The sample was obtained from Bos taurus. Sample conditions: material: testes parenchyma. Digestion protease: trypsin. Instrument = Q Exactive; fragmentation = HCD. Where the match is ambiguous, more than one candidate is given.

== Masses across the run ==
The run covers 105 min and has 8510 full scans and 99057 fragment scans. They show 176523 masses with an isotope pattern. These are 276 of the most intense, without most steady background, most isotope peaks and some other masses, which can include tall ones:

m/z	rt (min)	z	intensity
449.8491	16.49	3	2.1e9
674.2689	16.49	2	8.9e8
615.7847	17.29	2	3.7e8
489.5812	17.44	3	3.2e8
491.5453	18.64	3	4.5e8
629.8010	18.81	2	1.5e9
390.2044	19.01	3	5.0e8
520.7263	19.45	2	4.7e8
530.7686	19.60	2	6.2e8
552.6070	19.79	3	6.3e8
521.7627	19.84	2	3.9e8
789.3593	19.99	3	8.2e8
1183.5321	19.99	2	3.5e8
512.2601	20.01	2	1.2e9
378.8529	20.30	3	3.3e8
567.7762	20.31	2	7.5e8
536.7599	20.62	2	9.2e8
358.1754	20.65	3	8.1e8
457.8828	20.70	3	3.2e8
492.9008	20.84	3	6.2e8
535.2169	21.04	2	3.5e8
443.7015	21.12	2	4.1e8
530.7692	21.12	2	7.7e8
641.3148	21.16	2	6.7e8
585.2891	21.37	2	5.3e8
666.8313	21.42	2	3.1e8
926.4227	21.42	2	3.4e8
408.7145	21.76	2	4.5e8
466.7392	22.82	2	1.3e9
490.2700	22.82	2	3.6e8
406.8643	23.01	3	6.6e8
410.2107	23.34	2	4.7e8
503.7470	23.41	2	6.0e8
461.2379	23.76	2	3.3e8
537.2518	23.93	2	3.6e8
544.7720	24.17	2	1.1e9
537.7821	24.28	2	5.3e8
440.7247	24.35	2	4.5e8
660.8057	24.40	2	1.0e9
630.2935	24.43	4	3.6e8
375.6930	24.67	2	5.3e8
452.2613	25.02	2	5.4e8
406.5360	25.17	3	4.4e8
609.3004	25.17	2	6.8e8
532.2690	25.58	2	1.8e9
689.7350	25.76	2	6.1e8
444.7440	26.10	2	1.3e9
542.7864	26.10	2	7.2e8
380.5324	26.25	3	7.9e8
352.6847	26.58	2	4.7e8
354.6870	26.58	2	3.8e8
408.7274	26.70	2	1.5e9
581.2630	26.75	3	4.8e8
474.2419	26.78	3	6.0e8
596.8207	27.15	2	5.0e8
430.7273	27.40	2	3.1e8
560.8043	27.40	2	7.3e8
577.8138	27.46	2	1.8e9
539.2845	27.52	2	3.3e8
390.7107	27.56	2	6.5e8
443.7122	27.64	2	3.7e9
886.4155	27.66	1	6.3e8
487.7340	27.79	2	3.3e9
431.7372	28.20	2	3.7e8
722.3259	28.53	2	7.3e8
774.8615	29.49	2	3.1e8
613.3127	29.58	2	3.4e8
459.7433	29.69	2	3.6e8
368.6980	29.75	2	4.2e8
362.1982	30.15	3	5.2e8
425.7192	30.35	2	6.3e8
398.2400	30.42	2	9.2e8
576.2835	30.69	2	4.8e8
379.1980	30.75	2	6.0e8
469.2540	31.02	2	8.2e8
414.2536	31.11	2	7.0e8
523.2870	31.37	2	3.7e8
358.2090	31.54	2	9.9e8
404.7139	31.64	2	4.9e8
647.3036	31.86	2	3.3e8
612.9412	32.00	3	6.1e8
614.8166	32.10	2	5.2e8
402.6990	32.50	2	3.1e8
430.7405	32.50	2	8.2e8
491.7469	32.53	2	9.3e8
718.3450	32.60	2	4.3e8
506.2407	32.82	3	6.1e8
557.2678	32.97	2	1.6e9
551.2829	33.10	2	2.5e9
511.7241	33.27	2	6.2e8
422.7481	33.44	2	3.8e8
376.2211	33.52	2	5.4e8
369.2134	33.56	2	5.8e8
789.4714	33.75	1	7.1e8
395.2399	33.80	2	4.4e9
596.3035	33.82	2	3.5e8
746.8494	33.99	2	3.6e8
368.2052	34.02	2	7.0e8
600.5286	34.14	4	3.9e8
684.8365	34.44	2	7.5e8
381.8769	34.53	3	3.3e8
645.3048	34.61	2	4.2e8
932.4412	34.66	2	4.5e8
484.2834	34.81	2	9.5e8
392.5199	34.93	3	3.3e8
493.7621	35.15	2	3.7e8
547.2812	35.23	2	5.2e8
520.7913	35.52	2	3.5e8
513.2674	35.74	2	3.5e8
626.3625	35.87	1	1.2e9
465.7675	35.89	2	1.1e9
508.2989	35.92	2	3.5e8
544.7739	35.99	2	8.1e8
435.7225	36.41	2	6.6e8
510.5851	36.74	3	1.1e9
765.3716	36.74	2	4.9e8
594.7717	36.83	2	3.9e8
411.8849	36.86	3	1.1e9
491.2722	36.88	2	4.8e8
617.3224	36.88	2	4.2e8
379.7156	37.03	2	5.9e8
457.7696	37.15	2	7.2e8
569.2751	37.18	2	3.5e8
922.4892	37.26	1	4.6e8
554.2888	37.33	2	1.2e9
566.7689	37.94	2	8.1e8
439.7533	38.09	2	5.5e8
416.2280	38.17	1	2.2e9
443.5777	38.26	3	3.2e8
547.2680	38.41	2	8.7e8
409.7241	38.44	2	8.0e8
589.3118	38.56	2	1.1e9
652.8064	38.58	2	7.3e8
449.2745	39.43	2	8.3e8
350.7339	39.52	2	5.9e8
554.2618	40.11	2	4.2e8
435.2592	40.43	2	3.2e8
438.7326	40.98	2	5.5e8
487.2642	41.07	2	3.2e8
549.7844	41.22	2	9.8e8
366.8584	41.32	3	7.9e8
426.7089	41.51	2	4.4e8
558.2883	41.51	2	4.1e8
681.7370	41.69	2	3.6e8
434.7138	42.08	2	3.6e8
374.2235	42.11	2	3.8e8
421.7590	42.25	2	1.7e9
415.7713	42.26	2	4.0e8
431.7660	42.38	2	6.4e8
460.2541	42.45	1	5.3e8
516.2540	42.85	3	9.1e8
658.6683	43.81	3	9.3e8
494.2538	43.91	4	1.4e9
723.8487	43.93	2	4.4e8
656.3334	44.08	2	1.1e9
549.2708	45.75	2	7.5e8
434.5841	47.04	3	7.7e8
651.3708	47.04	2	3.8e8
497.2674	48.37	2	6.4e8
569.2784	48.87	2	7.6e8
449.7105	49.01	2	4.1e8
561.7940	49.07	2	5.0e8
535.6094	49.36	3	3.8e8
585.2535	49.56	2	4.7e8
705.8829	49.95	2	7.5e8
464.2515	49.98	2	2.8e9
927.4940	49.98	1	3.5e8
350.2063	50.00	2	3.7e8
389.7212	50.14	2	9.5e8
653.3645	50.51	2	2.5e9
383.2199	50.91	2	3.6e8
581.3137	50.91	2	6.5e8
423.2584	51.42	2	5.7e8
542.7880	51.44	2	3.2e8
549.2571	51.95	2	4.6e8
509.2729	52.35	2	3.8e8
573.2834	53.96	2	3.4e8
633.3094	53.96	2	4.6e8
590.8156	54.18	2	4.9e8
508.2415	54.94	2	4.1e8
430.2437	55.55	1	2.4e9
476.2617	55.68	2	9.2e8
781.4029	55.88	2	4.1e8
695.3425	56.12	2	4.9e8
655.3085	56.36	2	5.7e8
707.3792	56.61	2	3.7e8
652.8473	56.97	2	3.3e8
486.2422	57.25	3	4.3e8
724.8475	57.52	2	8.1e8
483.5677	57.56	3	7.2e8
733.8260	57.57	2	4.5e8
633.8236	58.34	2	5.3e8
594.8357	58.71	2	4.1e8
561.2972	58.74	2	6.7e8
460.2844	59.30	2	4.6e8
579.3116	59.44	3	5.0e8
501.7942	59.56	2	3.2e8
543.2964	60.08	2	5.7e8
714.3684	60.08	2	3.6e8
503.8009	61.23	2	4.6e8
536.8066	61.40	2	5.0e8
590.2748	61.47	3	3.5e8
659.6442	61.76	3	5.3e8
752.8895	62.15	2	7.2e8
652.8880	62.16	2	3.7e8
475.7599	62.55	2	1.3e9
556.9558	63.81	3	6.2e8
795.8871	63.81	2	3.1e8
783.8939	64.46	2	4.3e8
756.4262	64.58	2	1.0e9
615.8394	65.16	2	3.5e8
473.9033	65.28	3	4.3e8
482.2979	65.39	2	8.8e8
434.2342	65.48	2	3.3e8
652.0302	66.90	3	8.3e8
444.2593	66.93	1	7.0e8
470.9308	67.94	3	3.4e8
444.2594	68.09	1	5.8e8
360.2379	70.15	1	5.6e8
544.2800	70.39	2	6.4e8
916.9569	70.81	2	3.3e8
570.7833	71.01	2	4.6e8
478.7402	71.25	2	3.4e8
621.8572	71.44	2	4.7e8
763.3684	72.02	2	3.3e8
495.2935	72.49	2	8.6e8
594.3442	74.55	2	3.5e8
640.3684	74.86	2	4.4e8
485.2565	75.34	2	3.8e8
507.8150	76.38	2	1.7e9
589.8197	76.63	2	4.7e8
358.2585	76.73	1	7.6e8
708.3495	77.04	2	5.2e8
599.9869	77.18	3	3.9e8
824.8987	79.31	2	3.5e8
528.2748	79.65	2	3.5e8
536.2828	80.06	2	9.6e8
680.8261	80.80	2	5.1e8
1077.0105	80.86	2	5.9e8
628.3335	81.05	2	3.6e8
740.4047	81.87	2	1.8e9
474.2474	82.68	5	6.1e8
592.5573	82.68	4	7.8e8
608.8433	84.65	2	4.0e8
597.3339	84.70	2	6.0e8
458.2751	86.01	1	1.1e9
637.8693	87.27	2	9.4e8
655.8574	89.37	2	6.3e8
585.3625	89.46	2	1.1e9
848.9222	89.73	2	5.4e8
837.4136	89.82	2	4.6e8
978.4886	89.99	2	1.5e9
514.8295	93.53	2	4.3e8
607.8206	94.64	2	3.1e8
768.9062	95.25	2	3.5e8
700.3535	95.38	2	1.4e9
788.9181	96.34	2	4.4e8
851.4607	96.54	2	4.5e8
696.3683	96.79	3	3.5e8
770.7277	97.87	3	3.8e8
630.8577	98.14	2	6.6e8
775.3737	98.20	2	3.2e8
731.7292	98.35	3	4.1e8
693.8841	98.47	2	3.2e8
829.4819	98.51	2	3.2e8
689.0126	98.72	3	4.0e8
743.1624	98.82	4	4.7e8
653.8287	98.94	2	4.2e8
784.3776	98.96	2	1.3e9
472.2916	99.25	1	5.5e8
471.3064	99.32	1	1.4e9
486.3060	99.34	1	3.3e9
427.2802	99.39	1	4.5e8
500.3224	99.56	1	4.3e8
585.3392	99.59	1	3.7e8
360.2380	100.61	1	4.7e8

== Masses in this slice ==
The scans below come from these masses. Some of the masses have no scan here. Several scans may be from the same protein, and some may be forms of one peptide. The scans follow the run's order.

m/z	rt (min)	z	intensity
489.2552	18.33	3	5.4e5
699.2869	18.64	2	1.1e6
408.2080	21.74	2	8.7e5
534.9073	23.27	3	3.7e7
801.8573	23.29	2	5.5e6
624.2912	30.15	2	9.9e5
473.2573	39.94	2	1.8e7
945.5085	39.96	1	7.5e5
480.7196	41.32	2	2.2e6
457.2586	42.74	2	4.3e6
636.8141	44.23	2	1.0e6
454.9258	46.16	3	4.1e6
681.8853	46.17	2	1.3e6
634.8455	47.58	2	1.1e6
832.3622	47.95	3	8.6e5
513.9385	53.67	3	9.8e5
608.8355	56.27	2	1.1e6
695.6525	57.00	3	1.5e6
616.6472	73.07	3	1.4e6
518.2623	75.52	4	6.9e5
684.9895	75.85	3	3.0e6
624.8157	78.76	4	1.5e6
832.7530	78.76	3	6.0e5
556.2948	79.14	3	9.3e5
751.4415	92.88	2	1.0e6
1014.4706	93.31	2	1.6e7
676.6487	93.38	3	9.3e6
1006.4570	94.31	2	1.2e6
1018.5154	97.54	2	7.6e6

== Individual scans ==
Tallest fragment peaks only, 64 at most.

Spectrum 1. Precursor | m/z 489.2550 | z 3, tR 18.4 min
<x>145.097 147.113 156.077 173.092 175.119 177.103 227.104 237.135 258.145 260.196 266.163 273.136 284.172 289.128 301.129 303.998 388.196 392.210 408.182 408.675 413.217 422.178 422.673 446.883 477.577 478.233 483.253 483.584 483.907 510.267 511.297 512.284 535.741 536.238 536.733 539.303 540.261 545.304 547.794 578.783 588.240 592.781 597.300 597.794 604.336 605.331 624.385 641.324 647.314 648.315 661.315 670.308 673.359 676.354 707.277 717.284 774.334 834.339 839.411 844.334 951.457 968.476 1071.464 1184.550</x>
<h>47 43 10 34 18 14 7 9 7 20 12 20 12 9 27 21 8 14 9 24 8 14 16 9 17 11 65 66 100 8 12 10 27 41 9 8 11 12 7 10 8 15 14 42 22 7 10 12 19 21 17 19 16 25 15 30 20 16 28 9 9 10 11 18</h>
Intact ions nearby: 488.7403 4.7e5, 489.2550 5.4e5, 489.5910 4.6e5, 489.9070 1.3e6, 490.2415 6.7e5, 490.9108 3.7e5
Proposed sequence: EELRHQQEQLR
Conf.: near certain
Labelled peaks:
y1	175.119
y4	545.304
y5	673.359
y8^2	547.794
y9^2	604.336
y6-H2O^2	392.210
b4-H2O	510.267
b5-NH3	648.315
b6-H2O^2	388.196
parent-H2O^3	483.253
parent-NH3^3	483.584
Apparently also in the isolation window: HYASEEIK/2 at m/z 488.74, with y1 147.113, y2 260.196, b2 301.129, b5 588.240, y6 676.354, b6 717.284, y7 839.411

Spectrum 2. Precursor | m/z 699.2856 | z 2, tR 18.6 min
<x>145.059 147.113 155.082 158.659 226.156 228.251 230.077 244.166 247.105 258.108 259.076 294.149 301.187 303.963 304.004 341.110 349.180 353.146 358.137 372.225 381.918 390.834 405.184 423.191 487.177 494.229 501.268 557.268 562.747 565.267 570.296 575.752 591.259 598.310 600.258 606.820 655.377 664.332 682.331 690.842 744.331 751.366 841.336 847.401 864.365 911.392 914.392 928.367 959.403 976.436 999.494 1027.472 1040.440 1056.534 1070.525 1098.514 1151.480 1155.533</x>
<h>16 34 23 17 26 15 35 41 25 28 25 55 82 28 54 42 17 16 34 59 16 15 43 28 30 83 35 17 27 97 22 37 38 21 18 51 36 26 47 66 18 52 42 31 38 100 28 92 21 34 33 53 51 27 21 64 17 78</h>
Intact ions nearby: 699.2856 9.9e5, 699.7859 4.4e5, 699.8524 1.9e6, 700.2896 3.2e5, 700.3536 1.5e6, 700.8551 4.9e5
Proposed sequence: DNQEC[+57.0215]SVAAEM[+15.9949]K
Conf.: near certain
Labelled peaks:
y1	147.113
y2	294.149
y3	423.191
y4	494.229
y5	565.267
y6	664.332
y7	751.366
y8	911.392
y9	1040.440
b2	230.077
b3	358.137
b4	487.177
y3-H2O	405.184
y5-CH4SO	501.268
y8-CH4SO	847.401
y9-CH4SO	976.436
y10-NH3	1151.480
y10-H2O^2	575.752
b3-NH3	341.110

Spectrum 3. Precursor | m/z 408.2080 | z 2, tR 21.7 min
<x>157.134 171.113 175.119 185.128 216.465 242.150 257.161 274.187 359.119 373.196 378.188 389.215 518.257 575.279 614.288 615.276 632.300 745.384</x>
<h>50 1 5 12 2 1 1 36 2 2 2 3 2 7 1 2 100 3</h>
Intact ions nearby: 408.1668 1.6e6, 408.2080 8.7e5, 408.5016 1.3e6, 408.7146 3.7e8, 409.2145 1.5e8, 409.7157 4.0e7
Proposed sequence: unknown
A peptide near this m/z would explain some peaks: ALGGEDVR/2 at m/z 408.71, with y1 175.119, b2 185.128, b3 242.150, y2 274.187, y3 389.215, y4 518.257, y5 575.279, y6 632.300, y7 745.384

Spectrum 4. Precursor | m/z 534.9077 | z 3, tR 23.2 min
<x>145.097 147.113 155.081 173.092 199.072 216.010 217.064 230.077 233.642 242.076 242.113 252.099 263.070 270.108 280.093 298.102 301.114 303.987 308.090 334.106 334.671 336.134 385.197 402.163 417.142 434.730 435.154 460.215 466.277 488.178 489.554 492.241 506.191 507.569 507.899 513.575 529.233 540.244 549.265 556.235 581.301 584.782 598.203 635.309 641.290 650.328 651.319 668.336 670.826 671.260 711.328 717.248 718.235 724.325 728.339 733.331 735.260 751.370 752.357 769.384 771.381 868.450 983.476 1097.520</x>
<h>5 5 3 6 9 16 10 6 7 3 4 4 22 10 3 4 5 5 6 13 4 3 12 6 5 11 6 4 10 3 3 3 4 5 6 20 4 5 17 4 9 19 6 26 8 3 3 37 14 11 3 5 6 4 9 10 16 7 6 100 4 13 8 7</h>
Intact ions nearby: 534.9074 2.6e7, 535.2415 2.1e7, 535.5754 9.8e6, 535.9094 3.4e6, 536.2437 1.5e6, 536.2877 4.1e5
Proposed sequence: M[+15.9949]DATANDVTSDRYK
Conf.: near certain
Labelled peaks:
y1	147.113
y3	466.277
y3^2	233.642
y4	581.301
y5	668.336
y5^2	334.671
y6	769.384
y6^2	385.197
y7	868.450
y7^2	434.730
y8	983.476
y8^2	492.241
y9	1097.520
y9^2	549.265
y10^2	584.782
y11^2	635.309
y12^2	670.826
y13^2	728.339
b2	263.070
b3	334.106
b4	435.154
b5	506.191
b7	735.260
y5-H2O	650.328
y6-H2O	751.370
y6-NH3	752.357
b2-CH4SO	199.072
b3-CH4SO	270.108
b4-H2O	417.142
b5-H2O	488.178
b6-CH4SO	556.235
b7-CH4SO	671.260
b7-H2O	717.248
b7-NH3	718.235
parent-CH4SO^3	513.575
parent-NH3^3	529.233
AT-CO internal	145.097
AT-H2O internal	155.081
AT internal	173.092
ND internal	230.077
AND internal	301.114
TAND internal	402.163
TSDR internal	460.215

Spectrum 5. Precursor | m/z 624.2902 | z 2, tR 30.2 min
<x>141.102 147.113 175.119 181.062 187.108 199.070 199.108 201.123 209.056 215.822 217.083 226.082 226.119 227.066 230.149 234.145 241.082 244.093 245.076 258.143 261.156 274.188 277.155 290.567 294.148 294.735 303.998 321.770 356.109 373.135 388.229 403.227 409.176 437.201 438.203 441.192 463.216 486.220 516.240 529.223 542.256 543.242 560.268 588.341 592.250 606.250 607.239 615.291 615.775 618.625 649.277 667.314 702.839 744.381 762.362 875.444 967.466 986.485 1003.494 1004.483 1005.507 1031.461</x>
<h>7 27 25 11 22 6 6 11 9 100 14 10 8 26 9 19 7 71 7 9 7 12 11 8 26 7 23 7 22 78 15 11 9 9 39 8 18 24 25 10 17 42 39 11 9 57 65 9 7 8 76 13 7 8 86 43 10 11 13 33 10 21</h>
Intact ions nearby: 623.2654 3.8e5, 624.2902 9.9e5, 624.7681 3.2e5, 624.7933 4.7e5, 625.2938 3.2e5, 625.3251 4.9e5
Proposed sequence: DQEILGENDSK
Conf.: near certain
Labelled peaks:
y1	147.113
y2	234.145
y4	463.216
y6	649.277
y7	762.362
y8	875.444
y9	1004.483
b2	244.093
b3	373.135
b4	486.220
y9-H2O	986.485
b2-H2O	226.082
b2-NH3	227.066
b3-NH3	356.109
parent-H2O^2	615.291
parent-NH3^2	615.775

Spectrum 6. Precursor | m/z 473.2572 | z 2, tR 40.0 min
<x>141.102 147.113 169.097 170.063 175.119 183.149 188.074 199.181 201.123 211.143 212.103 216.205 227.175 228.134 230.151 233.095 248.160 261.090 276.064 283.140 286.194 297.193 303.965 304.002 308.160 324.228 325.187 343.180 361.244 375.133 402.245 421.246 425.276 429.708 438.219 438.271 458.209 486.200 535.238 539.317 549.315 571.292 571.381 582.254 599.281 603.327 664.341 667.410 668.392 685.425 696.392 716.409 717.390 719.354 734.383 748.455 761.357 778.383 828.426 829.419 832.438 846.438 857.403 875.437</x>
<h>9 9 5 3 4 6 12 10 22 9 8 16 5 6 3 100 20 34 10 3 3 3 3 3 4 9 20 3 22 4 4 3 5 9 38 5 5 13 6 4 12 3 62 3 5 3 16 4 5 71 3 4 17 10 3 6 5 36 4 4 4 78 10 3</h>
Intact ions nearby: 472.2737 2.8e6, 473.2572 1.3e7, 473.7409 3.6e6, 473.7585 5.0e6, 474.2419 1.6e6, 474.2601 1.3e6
Proposed sequence: VEPC[+57.0215]VTIK
Conf.: very likely
Labelled peaks:
y1	147.113
y3	361.244
y6	717.390
y7	846.438
b4	486.200
y7-H2O	828.426
y7-NH3	829.419
b3-H2O	308.160
a2	201.123
a4	458.209
PC[+57.0215]VTI internal	571.292

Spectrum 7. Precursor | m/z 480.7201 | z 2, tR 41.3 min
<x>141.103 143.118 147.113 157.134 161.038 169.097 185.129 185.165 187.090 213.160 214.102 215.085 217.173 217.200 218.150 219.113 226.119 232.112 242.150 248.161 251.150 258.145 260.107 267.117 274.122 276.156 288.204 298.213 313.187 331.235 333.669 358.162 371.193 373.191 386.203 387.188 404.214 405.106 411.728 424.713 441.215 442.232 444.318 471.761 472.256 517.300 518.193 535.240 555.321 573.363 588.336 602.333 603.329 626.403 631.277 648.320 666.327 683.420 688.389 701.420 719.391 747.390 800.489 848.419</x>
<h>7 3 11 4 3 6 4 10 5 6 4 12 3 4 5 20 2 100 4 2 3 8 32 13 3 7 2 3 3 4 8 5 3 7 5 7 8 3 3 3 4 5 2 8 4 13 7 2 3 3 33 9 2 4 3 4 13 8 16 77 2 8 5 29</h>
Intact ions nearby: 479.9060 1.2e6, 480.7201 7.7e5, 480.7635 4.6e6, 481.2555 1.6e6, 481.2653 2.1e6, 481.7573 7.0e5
Proposed sequence: YMPQFM[+15.9949]K
Conf.: very likely
Labelled peaks:
y1	147.113
y3	441.215
y5	666.327
y5^2	333.669
y5-CH4SO	602.333
a2	267.117
Apparently also in the isolation window: C[+57.0215]VIALQEK/2 at m/z 480.76, with b2 260.107, y2 276.156, b3 373.191, y3 404.214, y4 517.300, y5 588.336, y6 701.420, y7 800.489

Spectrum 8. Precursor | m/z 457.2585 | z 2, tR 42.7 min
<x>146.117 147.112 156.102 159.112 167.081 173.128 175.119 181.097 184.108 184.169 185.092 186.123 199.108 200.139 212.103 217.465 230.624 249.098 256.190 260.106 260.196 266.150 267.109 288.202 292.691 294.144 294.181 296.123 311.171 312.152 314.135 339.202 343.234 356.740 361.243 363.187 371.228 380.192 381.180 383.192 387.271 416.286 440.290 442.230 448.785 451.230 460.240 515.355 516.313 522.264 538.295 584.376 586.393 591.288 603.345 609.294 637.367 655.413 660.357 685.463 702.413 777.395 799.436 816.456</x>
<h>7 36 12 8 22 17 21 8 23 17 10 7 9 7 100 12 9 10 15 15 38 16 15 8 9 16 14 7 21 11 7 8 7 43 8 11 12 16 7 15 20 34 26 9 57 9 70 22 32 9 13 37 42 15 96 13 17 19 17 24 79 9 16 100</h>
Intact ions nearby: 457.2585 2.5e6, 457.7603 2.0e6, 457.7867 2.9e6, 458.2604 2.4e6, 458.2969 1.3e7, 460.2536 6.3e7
Proposed sequence: PNVSEVLR
Conf.: near certain
Labelled peaks:
y1	175.119
y2	288.202
y3	387.271
y4	516.313
y5	603.345
y6	702.413
y7	816.456
b2	212.103
b3	311.171
y7-NH3	799.436
b3-NH3	294.144
b4-H2O	380.192
b4-NH3	381.180
a2	184.108

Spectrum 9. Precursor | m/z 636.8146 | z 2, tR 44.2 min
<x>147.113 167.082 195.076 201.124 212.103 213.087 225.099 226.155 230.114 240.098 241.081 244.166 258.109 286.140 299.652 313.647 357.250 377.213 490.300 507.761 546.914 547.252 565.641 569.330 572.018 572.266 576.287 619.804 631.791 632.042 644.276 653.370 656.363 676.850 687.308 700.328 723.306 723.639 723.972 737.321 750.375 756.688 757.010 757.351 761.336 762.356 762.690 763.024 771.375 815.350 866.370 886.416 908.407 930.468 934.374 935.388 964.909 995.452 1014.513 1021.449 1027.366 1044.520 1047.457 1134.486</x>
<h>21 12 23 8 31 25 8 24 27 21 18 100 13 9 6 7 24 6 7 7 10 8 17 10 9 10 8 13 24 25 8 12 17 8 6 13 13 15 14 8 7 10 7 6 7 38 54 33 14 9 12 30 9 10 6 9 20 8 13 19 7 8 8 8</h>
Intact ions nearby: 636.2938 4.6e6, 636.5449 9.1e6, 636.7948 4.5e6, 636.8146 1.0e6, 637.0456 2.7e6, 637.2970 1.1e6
Proposed sequence: LDNGGYYITTR
Conf.: very likely
Labelled peaks:
y3	377.213
y4	490.300
y5	653.370
y8	930.468
y9	1044.520
a2	201.124

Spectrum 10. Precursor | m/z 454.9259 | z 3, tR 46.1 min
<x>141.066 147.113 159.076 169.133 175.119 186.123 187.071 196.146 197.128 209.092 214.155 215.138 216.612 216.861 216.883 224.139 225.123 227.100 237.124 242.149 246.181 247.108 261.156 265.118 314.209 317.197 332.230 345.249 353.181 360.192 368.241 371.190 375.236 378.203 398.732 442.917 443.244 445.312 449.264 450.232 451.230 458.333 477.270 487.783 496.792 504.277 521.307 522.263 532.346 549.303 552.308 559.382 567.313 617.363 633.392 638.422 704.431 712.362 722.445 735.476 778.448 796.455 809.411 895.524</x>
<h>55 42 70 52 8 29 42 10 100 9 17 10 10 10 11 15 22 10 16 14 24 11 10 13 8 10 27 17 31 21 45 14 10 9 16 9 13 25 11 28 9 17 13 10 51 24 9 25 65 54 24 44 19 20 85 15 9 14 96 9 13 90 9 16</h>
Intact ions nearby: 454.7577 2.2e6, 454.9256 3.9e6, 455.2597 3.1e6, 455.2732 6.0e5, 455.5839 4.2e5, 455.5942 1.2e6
Proposed sequence: QLEPVYTSLGKK
Conf.: near certain
Labelled peaks:
y1	147.113
y3	332.230
y4	445.312
y5	532.346
y6	633.392
y6^2	317.197
y7	796.455
y7^2	398.732
y8	895.524
y9^2	496.792
b2	242.149
b3	371.190
b5	567.313
y7-H2O	778.448
y9-H2O^2	487.783
y10-H2O^2	552.308
b2-H2O	224.139
b2-NH3	225.123
b3-H2O	353.181
b4-H2O	450.232
b5-H2O	549.303
b6-H2O	712.362
a2	214.155
PV-CO internal	169.133
GK internal	186.123
PV internal	197.128
EP-H2O internal	209.092
EP internal	227.100
YT-CO internal	237.124
YT-H2O internal	247.108
YT internal	265.118
PVY internal	360.192
Apparently also in the isolation window: GEYTLVVK/2 at m/z 454.76, with b2 187.071, y2 246.181, y3 345.249, y4 458.333, y5 559.382, y6 722.445

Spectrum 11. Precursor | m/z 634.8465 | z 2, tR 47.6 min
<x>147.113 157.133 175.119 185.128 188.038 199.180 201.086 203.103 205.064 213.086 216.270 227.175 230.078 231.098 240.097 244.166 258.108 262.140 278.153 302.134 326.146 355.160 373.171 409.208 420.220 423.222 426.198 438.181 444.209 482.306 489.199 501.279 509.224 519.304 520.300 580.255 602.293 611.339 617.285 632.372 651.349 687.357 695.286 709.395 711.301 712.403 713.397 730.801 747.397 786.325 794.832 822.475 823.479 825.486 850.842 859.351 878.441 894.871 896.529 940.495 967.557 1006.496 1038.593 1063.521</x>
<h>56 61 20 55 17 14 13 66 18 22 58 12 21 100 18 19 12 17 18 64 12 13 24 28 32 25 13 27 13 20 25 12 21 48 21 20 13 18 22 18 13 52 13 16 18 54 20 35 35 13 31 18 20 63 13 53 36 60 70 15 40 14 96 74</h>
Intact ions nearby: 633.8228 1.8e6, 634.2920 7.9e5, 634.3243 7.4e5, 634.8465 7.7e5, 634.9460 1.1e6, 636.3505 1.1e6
Proposed sequence: TEAAAITEHVVK
Conf.: near certain
Labelled peaks:
y1	147.113
y4	482.306
y6	712.403
y7	825.486
y8	896.529
y9	967.557
y10	1038.593
b2	231.098
b3	302.134
b4	373.171
b5	444.209
b2-H2O	213.086
b4-H2O	355.160
b5-H2O	426.198
a2	203.103

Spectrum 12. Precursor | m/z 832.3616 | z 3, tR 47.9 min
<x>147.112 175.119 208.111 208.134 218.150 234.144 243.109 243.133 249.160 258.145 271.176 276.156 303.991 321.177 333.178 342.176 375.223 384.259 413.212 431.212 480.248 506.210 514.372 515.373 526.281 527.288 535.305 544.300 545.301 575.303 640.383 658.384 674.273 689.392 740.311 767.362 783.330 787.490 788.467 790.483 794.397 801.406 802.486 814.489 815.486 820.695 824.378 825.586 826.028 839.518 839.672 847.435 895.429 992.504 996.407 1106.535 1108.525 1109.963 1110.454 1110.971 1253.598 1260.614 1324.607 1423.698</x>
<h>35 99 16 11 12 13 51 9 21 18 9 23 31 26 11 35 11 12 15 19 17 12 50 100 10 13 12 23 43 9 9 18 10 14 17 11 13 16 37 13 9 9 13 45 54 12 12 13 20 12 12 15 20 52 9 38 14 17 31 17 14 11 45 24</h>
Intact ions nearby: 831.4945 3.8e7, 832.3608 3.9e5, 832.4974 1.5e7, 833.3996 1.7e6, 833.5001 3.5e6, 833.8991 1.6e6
Proposed sequence: unknown

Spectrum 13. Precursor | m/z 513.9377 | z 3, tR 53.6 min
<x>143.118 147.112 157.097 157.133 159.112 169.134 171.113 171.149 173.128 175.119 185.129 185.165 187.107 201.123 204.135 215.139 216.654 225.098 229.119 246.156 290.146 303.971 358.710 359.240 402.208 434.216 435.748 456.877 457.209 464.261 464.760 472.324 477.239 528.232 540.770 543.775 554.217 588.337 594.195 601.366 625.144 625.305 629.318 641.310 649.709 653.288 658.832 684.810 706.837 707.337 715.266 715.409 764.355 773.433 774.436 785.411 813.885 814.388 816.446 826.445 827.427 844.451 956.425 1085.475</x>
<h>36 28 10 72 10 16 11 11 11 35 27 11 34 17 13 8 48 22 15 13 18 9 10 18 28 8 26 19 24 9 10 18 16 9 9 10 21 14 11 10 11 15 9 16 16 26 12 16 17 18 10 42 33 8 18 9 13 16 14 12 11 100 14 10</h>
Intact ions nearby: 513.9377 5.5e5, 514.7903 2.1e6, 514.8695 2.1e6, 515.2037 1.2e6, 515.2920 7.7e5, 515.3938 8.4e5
Proposed sequence: SHEAEVLK[+58.0055]QLAEK
Conf.: toss-up
Labelled peaks:
y1	147.112
y5	588.337
y6	774.436
b2	225.098
b5	554.217
b6	653.288
b9^2	540.770
y7-NH3^2	435.748

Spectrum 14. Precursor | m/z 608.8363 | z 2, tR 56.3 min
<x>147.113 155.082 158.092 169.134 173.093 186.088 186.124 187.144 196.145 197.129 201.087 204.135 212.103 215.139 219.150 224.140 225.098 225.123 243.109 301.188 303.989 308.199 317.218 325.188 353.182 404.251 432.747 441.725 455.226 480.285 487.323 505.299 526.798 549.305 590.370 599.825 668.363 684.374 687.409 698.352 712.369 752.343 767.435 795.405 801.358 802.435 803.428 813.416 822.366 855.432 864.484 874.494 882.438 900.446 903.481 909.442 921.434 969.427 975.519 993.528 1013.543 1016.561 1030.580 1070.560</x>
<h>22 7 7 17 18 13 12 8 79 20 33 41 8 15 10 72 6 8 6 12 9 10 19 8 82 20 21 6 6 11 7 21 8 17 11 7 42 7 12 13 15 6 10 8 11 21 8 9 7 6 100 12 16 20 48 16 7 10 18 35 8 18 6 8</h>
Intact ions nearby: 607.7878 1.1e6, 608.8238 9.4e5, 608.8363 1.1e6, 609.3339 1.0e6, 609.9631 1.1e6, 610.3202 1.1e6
Proposed sequence: QLE[-18.0106]PVYTSLGK
Conf.: likely
Labelled peaks:
y1	147.113
y2	204.135
y3	317.218
y4	404.251
y5	505.299
y6	668.363
y7	767.435
y8	864.484
y8^2	432.747
y9	975.519
b3	353.182
b5	549.305
b6	712.369
b7	813.416
b8	900.446
b9	1013.543
b10	1070.560
y2-H2O	186.124
b2-H2O	224.140
b2-NH3	225.123
b7-H2O	795.405
b8-H2O	882.438
a3	325.188
a6	684.374
parent-H2O^2	599.825
PV-CO internal	169.134
PV internal	197.129

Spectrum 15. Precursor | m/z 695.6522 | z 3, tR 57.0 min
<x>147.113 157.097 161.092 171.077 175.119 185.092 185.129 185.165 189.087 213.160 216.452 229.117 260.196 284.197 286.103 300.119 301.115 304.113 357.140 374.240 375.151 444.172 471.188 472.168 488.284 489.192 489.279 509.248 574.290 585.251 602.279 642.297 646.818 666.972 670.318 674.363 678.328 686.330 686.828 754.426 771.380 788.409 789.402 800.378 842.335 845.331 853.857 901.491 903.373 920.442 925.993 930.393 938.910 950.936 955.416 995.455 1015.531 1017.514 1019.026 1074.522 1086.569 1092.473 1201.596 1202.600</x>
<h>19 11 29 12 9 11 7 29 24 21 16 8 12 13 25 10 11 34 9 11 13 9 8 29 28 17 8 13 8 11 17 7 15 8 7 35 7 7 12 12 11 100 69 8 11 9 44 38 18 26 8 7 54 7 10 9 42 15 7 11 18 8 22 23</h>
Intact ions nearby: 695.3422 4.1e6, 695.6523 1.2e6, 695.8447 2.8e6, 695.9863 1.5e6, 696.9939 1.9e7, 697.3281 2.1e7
Proposed sequence: SPDWLM[+15.9949]HQGPPDTAEM[+15.9949]IK
Conf.: very likely
Labelled peaks:
y1	147.113
y2	260.196
y8	920.442
y9^2	509.248
y10	1074.522
y12^2	670.318
y14^2	800.378
y16^2	950.936
b2	185.092
b3	300.119
a2	157.097
Apparently also in the isolation window: TSDANINWNNLK/2 at m/z 695.34, with b2 189.087, b3 304.113, y3 374.240, b4 375.151, y4 488.284, b5 489.192, b6 602.279, y5 674.363, y6 788.409, y7 901.491, y8 1015.531, y9 1086.569, y10 1201.596

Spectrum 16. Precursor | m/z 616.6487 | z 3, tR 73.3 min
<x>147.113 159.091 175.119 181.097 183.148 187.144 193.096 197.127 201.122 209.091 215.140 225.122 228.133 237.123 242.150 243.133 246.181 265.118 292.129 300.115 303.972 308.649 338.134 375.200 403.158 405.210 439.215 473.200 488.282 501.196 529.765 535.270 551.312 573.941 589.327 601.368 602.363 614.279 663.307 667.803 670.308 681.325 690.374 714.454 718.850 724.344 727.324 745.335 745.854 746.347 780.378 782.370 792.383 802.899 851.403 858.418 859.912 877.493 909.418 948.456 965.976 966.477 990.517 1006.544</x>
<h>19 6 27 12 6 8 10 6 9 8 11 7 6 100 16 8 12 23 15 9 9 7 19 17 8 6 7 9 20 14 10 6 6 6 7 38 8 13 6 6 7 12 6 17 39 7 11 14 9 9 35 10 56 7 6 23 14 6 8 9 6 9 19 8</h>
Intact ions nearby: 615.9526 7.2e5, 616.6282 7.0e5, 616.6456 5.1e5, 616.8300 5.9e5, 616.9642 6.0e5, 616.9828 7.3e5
Proposed sequence: VPPDIEEPLLEPENEK
Conf.: very likely
Labelled peaks:
y1	147.113
y5^2	308.649
y6	745.335
y7	858.418
b2	197.127
b7	780.378
b9	990.517
y6-H2O	727.324
Apparently also in the isolation window: EPEYLLLAER/2 at m/z 616.83, with y1 175.119, y3 375.200, y4 488.282, y5 601.368, y6 714.454

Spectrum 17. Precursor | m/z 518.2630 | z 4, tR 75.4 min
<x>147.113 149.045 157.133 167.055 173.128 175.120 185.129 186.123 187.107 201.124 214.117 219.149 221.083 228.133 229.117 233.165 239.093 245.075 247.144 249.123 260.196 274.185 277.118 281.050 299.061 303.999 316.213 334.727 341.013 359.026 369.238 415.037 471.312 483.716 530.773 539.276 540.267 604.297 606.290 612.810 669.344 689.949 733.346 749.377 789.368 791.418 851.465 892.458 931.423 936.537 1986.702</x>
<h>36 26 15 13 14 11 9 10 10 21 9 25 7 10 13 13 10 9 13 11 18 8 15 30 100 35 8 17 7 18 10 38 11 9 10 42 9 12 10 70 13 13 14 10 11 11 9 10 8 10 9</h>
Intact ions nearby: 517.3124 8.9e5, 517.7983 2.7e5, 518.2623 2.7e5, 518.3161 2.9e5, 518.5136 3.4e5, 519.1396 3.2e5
Proposed sequence: FVIDEELFGQTHQHELK
Conf.: near certain
Labelled peaks:
y1	147.113
y2	260.196
y6	791.418
y7	892.458
y9^2	539.276
y10^2	612.810
y11^2	669.344
b2	247.144
b5	604.297
b6	733.346
a2	219.149

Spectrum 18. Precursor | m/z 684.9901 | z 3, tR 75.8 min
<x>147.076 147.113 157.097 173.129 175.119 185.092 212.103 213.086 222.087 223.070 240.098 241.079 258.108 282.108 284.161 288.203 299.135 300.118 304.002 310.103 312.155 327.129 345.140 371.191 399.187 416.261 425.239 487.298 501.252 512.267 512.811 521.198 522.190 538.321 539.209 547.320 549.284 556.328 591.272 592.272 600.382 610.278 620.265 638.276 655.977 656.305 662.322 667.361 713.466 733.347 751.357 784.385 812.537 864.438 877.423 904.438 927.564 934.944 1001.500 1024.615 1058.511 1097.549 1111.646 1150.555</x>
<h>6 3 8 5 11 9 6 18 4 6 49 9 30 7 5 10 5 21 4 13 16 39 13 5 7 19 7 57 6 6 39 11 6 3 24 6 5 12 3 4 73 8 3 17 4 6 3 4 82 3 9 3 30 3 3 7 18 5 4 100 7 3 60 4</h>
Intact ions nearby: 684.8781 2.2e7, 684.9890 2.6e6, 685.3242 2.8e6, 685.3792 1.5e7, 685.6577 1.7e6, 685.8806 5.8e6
Against scan 15, the neutral mass is about 31.99 Da lighter. Shared peaks include that scan's b2, b3 and y1. Shifted by that mass, divided by the ion's charge: that scan's y14^2 to 784.385, y16^2 to 934.944.
Proposed sequence: SPDWLMHQGPPDTAEMIK
Conf.: very likely
Labelled peaks:
y1	147.113
y8	904.438
y9	1001.500
y9^2	501.252
y10	1058.511
y12^2	662.322
y14^2	784.385
y15^2	877.423
y16^2	934.944
y17^3	655.977
b2	185.092
b3	300.118
b3-H2O	282.108
a2	157.097

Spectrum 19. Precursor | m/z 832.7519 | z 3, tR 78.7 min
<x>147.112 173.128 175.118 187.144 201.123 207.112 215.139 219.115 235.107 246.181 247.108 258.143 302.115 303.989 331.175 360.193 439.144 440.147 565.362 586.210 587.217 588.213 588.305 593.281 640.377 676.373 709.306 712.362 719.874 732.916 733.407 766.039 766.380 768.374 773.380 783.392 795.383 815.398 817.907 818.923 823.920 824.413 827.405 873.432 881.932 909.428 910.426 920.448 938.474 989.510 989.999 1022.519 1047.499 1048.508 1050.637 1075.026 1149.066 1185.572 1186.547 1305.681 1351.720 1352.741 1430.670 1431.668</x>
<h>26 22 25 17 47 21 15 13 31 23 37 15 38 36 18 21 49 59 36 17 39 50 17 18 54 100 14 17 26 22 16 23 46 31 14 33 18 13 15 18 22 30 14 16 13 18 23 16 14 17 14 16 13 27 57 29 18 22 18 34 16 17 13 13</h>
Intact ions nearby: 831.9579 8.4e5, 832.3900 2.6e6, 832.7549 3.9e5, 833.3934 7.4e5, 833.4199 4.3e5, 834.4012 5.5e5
Proposed sequence: LSFGDTLQVHNVHGAFNALGGADR
Conf.: near certain
Labelled peaks:
y1	175.118
y6	588.305
y8	773.380
y9	920.448
y11	1048.508
y12	1185.572
y12^2	593.281
y15^2	768.374
y16^2	817.907
y17^2	881.932
y18^2	938.474
y21^2	1075.026
y22^3	766.039
b2	201.123
y17-NH3^2	873.432
b13-NH3	1431.668
b17-H2O^2	910.426
a2	173.128

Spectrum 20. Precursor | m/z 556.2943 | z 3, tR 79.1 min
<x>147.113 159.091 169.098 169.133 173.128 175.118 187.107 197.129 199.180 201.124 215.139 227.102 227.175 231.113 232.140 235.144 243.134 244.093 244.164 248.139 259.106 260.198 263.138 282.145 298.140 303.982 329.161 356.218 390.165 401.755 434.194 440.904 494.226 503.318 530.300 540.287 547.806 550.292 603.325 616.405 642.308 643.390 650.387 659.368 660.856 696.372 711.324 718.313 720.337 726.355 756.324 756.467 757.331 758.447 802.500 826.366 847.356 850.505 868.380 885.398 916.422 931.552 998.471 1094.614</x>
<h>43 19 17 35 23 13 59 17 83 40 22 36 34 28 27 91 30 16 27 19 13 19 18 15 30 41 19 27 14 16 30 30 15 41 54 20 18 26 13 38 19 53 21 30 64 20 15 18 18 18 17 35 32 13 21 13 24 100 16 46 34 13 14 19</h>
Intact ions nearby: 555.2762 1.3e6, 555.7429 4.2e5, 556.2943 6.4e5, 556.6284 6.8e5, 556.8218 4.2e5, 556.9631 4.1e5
Proposed sequence: QFAPEYEK[+58.0055]IAATLK
Conf.: likely
Labelled peaks:
y1	147.113
y2	260.198
y5	503.318
y6	616.405
y7	802.500
y7^2	401.755
y8	931.552
y9	1094.614
y9^2	547.806
y11^2	660.856
y11^3	440.904
y12^2	696.372
y10-H2O^2	603.325
b2-NH3	259.106
b3-H2O	329.161
b6-H2O	718.313
b7-H2O	847.356
a2	248.139
parent-H2O^3	550.292
APE internal	298.140
PEY internal	390.165

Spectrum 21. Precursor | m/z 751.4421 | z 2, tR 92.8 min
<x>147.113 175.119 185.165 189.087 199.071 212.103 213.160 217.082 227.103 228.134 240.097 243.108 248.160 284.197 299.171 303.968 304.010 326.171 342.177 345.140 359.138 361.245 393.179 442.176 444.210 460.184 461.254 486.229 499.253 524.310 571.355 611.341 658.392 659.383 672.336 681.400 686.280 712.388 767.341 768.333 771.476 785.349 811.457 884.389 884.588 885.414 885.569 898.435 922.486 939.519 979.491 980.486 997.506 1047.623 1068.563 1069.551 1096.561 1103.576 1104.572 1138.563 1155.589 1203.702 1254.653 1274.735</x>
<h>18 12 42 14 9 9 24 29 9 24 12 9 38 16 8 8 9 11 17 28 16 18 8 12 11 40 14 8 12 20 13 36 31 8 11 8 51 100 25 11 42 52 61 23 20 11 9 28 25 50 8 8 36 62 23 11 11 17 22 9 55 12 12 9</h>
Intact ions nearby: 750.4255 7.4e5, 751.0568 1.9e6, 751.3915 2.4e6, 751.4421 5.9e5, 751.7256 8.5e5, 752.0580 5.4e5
Proposed sequence: INAGVYILSPSVLR
Conf.: near certain
Labelled peaks:
y1	175.119
y5	571.355
y6	658.392
y7	771.476
y9	1047.623
y9^2	524.310
y11	1203.702
y12	1274.735
b2	228.134
b3	299.171
Apparently also in the isolation window: LVPNM[+15.9949]TPEVVSEQVTSYLTK/3 at m/z 751.06, with y1 147.113, b2 213.160, y2 248.160, y3 361.245, y5 611.341, b6 672.336, y6 712.388, y7 811.457, b8 898.435, y8 939.519, b9 997.506, y9 1068.563, y10 1155.589, y11 1254.653

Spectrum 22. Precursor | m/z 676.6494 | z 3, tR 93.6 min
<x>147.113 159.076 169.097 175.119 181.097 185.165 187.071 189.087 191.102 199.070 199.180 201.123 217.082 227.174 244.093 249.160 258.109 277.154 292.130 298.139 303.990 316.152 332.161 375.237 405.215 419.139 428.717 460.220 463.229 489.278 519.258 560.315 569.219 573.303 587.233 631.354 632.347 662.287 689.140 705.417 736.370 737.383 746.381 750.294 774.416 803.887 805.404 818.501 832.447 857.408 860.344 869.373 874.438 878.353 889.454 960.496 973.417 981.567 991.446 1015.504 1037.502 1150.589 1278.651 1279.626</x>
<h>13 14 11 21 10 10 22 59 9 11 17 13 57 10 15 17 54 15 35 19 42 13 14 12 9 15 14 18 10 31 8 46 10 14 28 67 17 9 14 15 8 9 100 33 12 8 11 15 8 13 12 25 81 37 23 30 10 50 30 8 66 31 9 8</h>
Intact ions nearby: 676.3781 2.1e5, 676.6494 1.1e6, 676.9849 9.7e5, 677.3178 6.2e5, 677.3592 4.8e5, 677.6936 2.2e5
Proposed sequence: SESDPAYQLYQDAANSLR
Conf.: near certain
Labelled peaks:
y1	175.119
y3	375.237
y4	489.278
y5	560.315
y6	631.354
y7	746.381
y8	874.438
y9	1037.502
y9^2	519.258
y10	1150.589
y11	1278.651
y14^2	805.404
b2	217.082
b4	419.139
b6	587.233
b7	750.294
b8	878.353
b9	991.446
y8-NH3	857.408
y8-H2O^2	428.717
b2-H2O	199.070
b6-H2O	569.219
b8-H2O	860.344
b9-H2O	973.417
a2	189.087
PA internal	169.097
SL internal	201.123
QD internal	244.093
LY-CO internal	249.160
LY internal	277.154
YQ internal	292.130
PAY internal	332.161
YQL internal	405.215
PAYQ internal	460.220
PAYQL internal	573.303
PAYQLY internal	736.370
Apparently also in the isolation window: DAAIYLVTSLASK/2 at m/z 676.38, with y1 147.113, b2 187.071, b3 258.109, y7 705.417, y8 818.501, y9 981.567

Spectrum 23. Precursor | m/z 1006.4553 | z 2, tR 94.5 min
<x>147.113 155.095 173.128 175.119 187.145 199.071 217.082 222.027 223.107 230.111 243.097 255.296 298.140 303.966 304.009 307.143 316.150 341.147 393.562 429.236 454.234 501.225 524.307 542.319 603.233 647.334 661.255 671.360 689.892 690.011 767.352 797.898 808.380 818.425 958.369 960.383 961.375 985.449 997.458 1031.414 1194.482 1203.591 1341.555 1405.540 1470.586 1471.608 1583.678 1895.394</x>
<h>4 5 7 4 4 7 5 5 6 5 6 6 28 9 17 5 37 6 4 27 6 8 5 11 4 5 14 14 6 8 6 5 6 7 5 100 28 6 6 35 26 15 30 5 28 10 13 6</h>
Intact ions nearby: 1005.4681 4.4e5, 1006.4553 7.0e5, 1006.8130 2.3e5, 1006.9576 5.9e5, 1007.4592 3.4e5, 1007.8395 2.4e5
Proposed sequence: DTVLLEFYAP[+15.9949]WC[+57.0215]GHC[+57.0215]K
Conf.: toss-up
Other possibilities: DTVLLEFYAPW[+15.9949]C[+57.0215]GHC[+57.0215]K (long shot)
Same sequence; the site is what is uncertain.
Labelled peaks for the leading candidate:
y1	147.113
y2	307.143
y4	501.225
y5	661.255
y7	960.383
y8	1031.414
y9	1194.482
y10	1341.555
y11	1470.586
y12	1583.678
b2	217.082
b3	316.150
b4	429.236
b5	542.319
b6	671.360
b7	818.425
b2-H2O	199.071
b3-H2O	298.140
b5-H2O	524.307
parent-H2O^2	997.458

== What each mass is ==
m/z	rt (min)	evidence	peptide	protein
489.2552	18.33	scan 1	EELRHQQEQLR	SAFB2
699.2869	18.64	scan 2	DNQEC[+57.0215]SVAAEM[+15.9949]K	FATE1
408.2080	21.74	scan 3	no label	-
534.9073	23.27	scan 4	M[+15.9949]DATANDVTSDRYK	PDIA4
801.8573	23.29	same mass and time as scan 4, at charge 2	M[+15.9949]DATANDVTSDRYK	PDIA4
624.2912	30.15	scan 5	DQEILGENDSK	CRYBG1
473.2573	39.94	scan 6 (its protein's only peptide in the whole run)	VEPC[+57.0215]VTIK	LY96 (rests on one peptide)
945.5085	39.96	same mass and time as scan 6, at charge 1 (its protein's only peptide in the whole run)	VEPC[+57.0215]VTIK	LY96 (rests on one peptide)
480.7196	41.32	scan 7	YMPQFM[+15.9949]K	REXO2
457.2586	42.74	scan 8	PNVSEVLR	KGD4
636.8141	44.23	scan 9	LDNGGYYITTR	FYN
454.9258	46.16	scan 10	QLEPVYTSLGKK	PDIA4
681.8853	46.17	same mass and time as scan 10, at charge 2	QLEPVYTSLGKK	PDIA4
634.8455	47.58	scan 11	TEAAAITEHVVK	PDIA4
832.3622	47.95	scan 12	no label	-
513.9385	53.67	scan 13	SHEAEVLK[+58.0055]QLAEK (only a guess)	STMN1, if the peptide is right
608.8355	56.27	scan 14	QLE[-18.0106]PVYTSLGK (uncertain)	PDIA4, if the peptide is right
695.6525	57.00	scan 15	SPDWLM[+15.9949]HQGPPDTAEM[+15.9949]IK	KGD4
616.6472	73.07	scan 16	VPPDIEEPLLEPENEK	SAFB2
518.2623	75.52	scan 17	FVIDEELFGQTHQHELK	NEDD4
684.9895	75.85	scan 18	SPDWLMHQGPPDTAEMIK	KGD4
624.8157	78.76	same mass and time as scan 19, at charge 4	LSFGDTLQVHNVHGAFNALGGADR	ERGIC1
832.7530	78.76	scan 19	LSFGDTLQVHNVHGAFNALGGADR	ERGIC1
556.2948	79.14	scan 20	QFAPEYEK[+58.0055]IAATLK (uncertain)	PDIA4, if the peptide is right
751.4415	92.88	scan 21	INAGVYILSPSVLR	GMPPB
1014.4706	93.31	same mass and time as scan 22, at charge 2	SESDPAYQLYQDAANSLR	PDIA4
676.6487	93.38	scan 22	SESDPAYQLYQDAANSLR	PDIA4
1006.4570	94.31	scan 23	DTVLLEFYAP[+15.9949]WC[+57.0215]GHC[+57.0215]K (uncertain)	PDIA4, if the peptide is right
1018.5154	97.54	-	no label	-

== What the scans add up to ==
- Scans 1 and 16: 2 peptides of Scaffold attachment factor B2 (SAFB2, A0AAA9S1Z4). These scans cover residues 303-318 and 813-823 of its 1076 residues.
- Scans 4, 10, 11 and 22: 4 peptides of Protein disulfide-isomerase A4 (PDIA4, Q29RV1). These scans cover residues 313-330, 379-390, 558-569 and 581-594 of its 643 residues. Scans 14, 20 and 23 may belong here too.
- Scans 8, 15 and 18: 2 peptides of Alpha-ketoglutarate dehydrogenase component 4 (KGD4, P82908). These scans cover residues 34-41 and 61-78 of its 103 residues.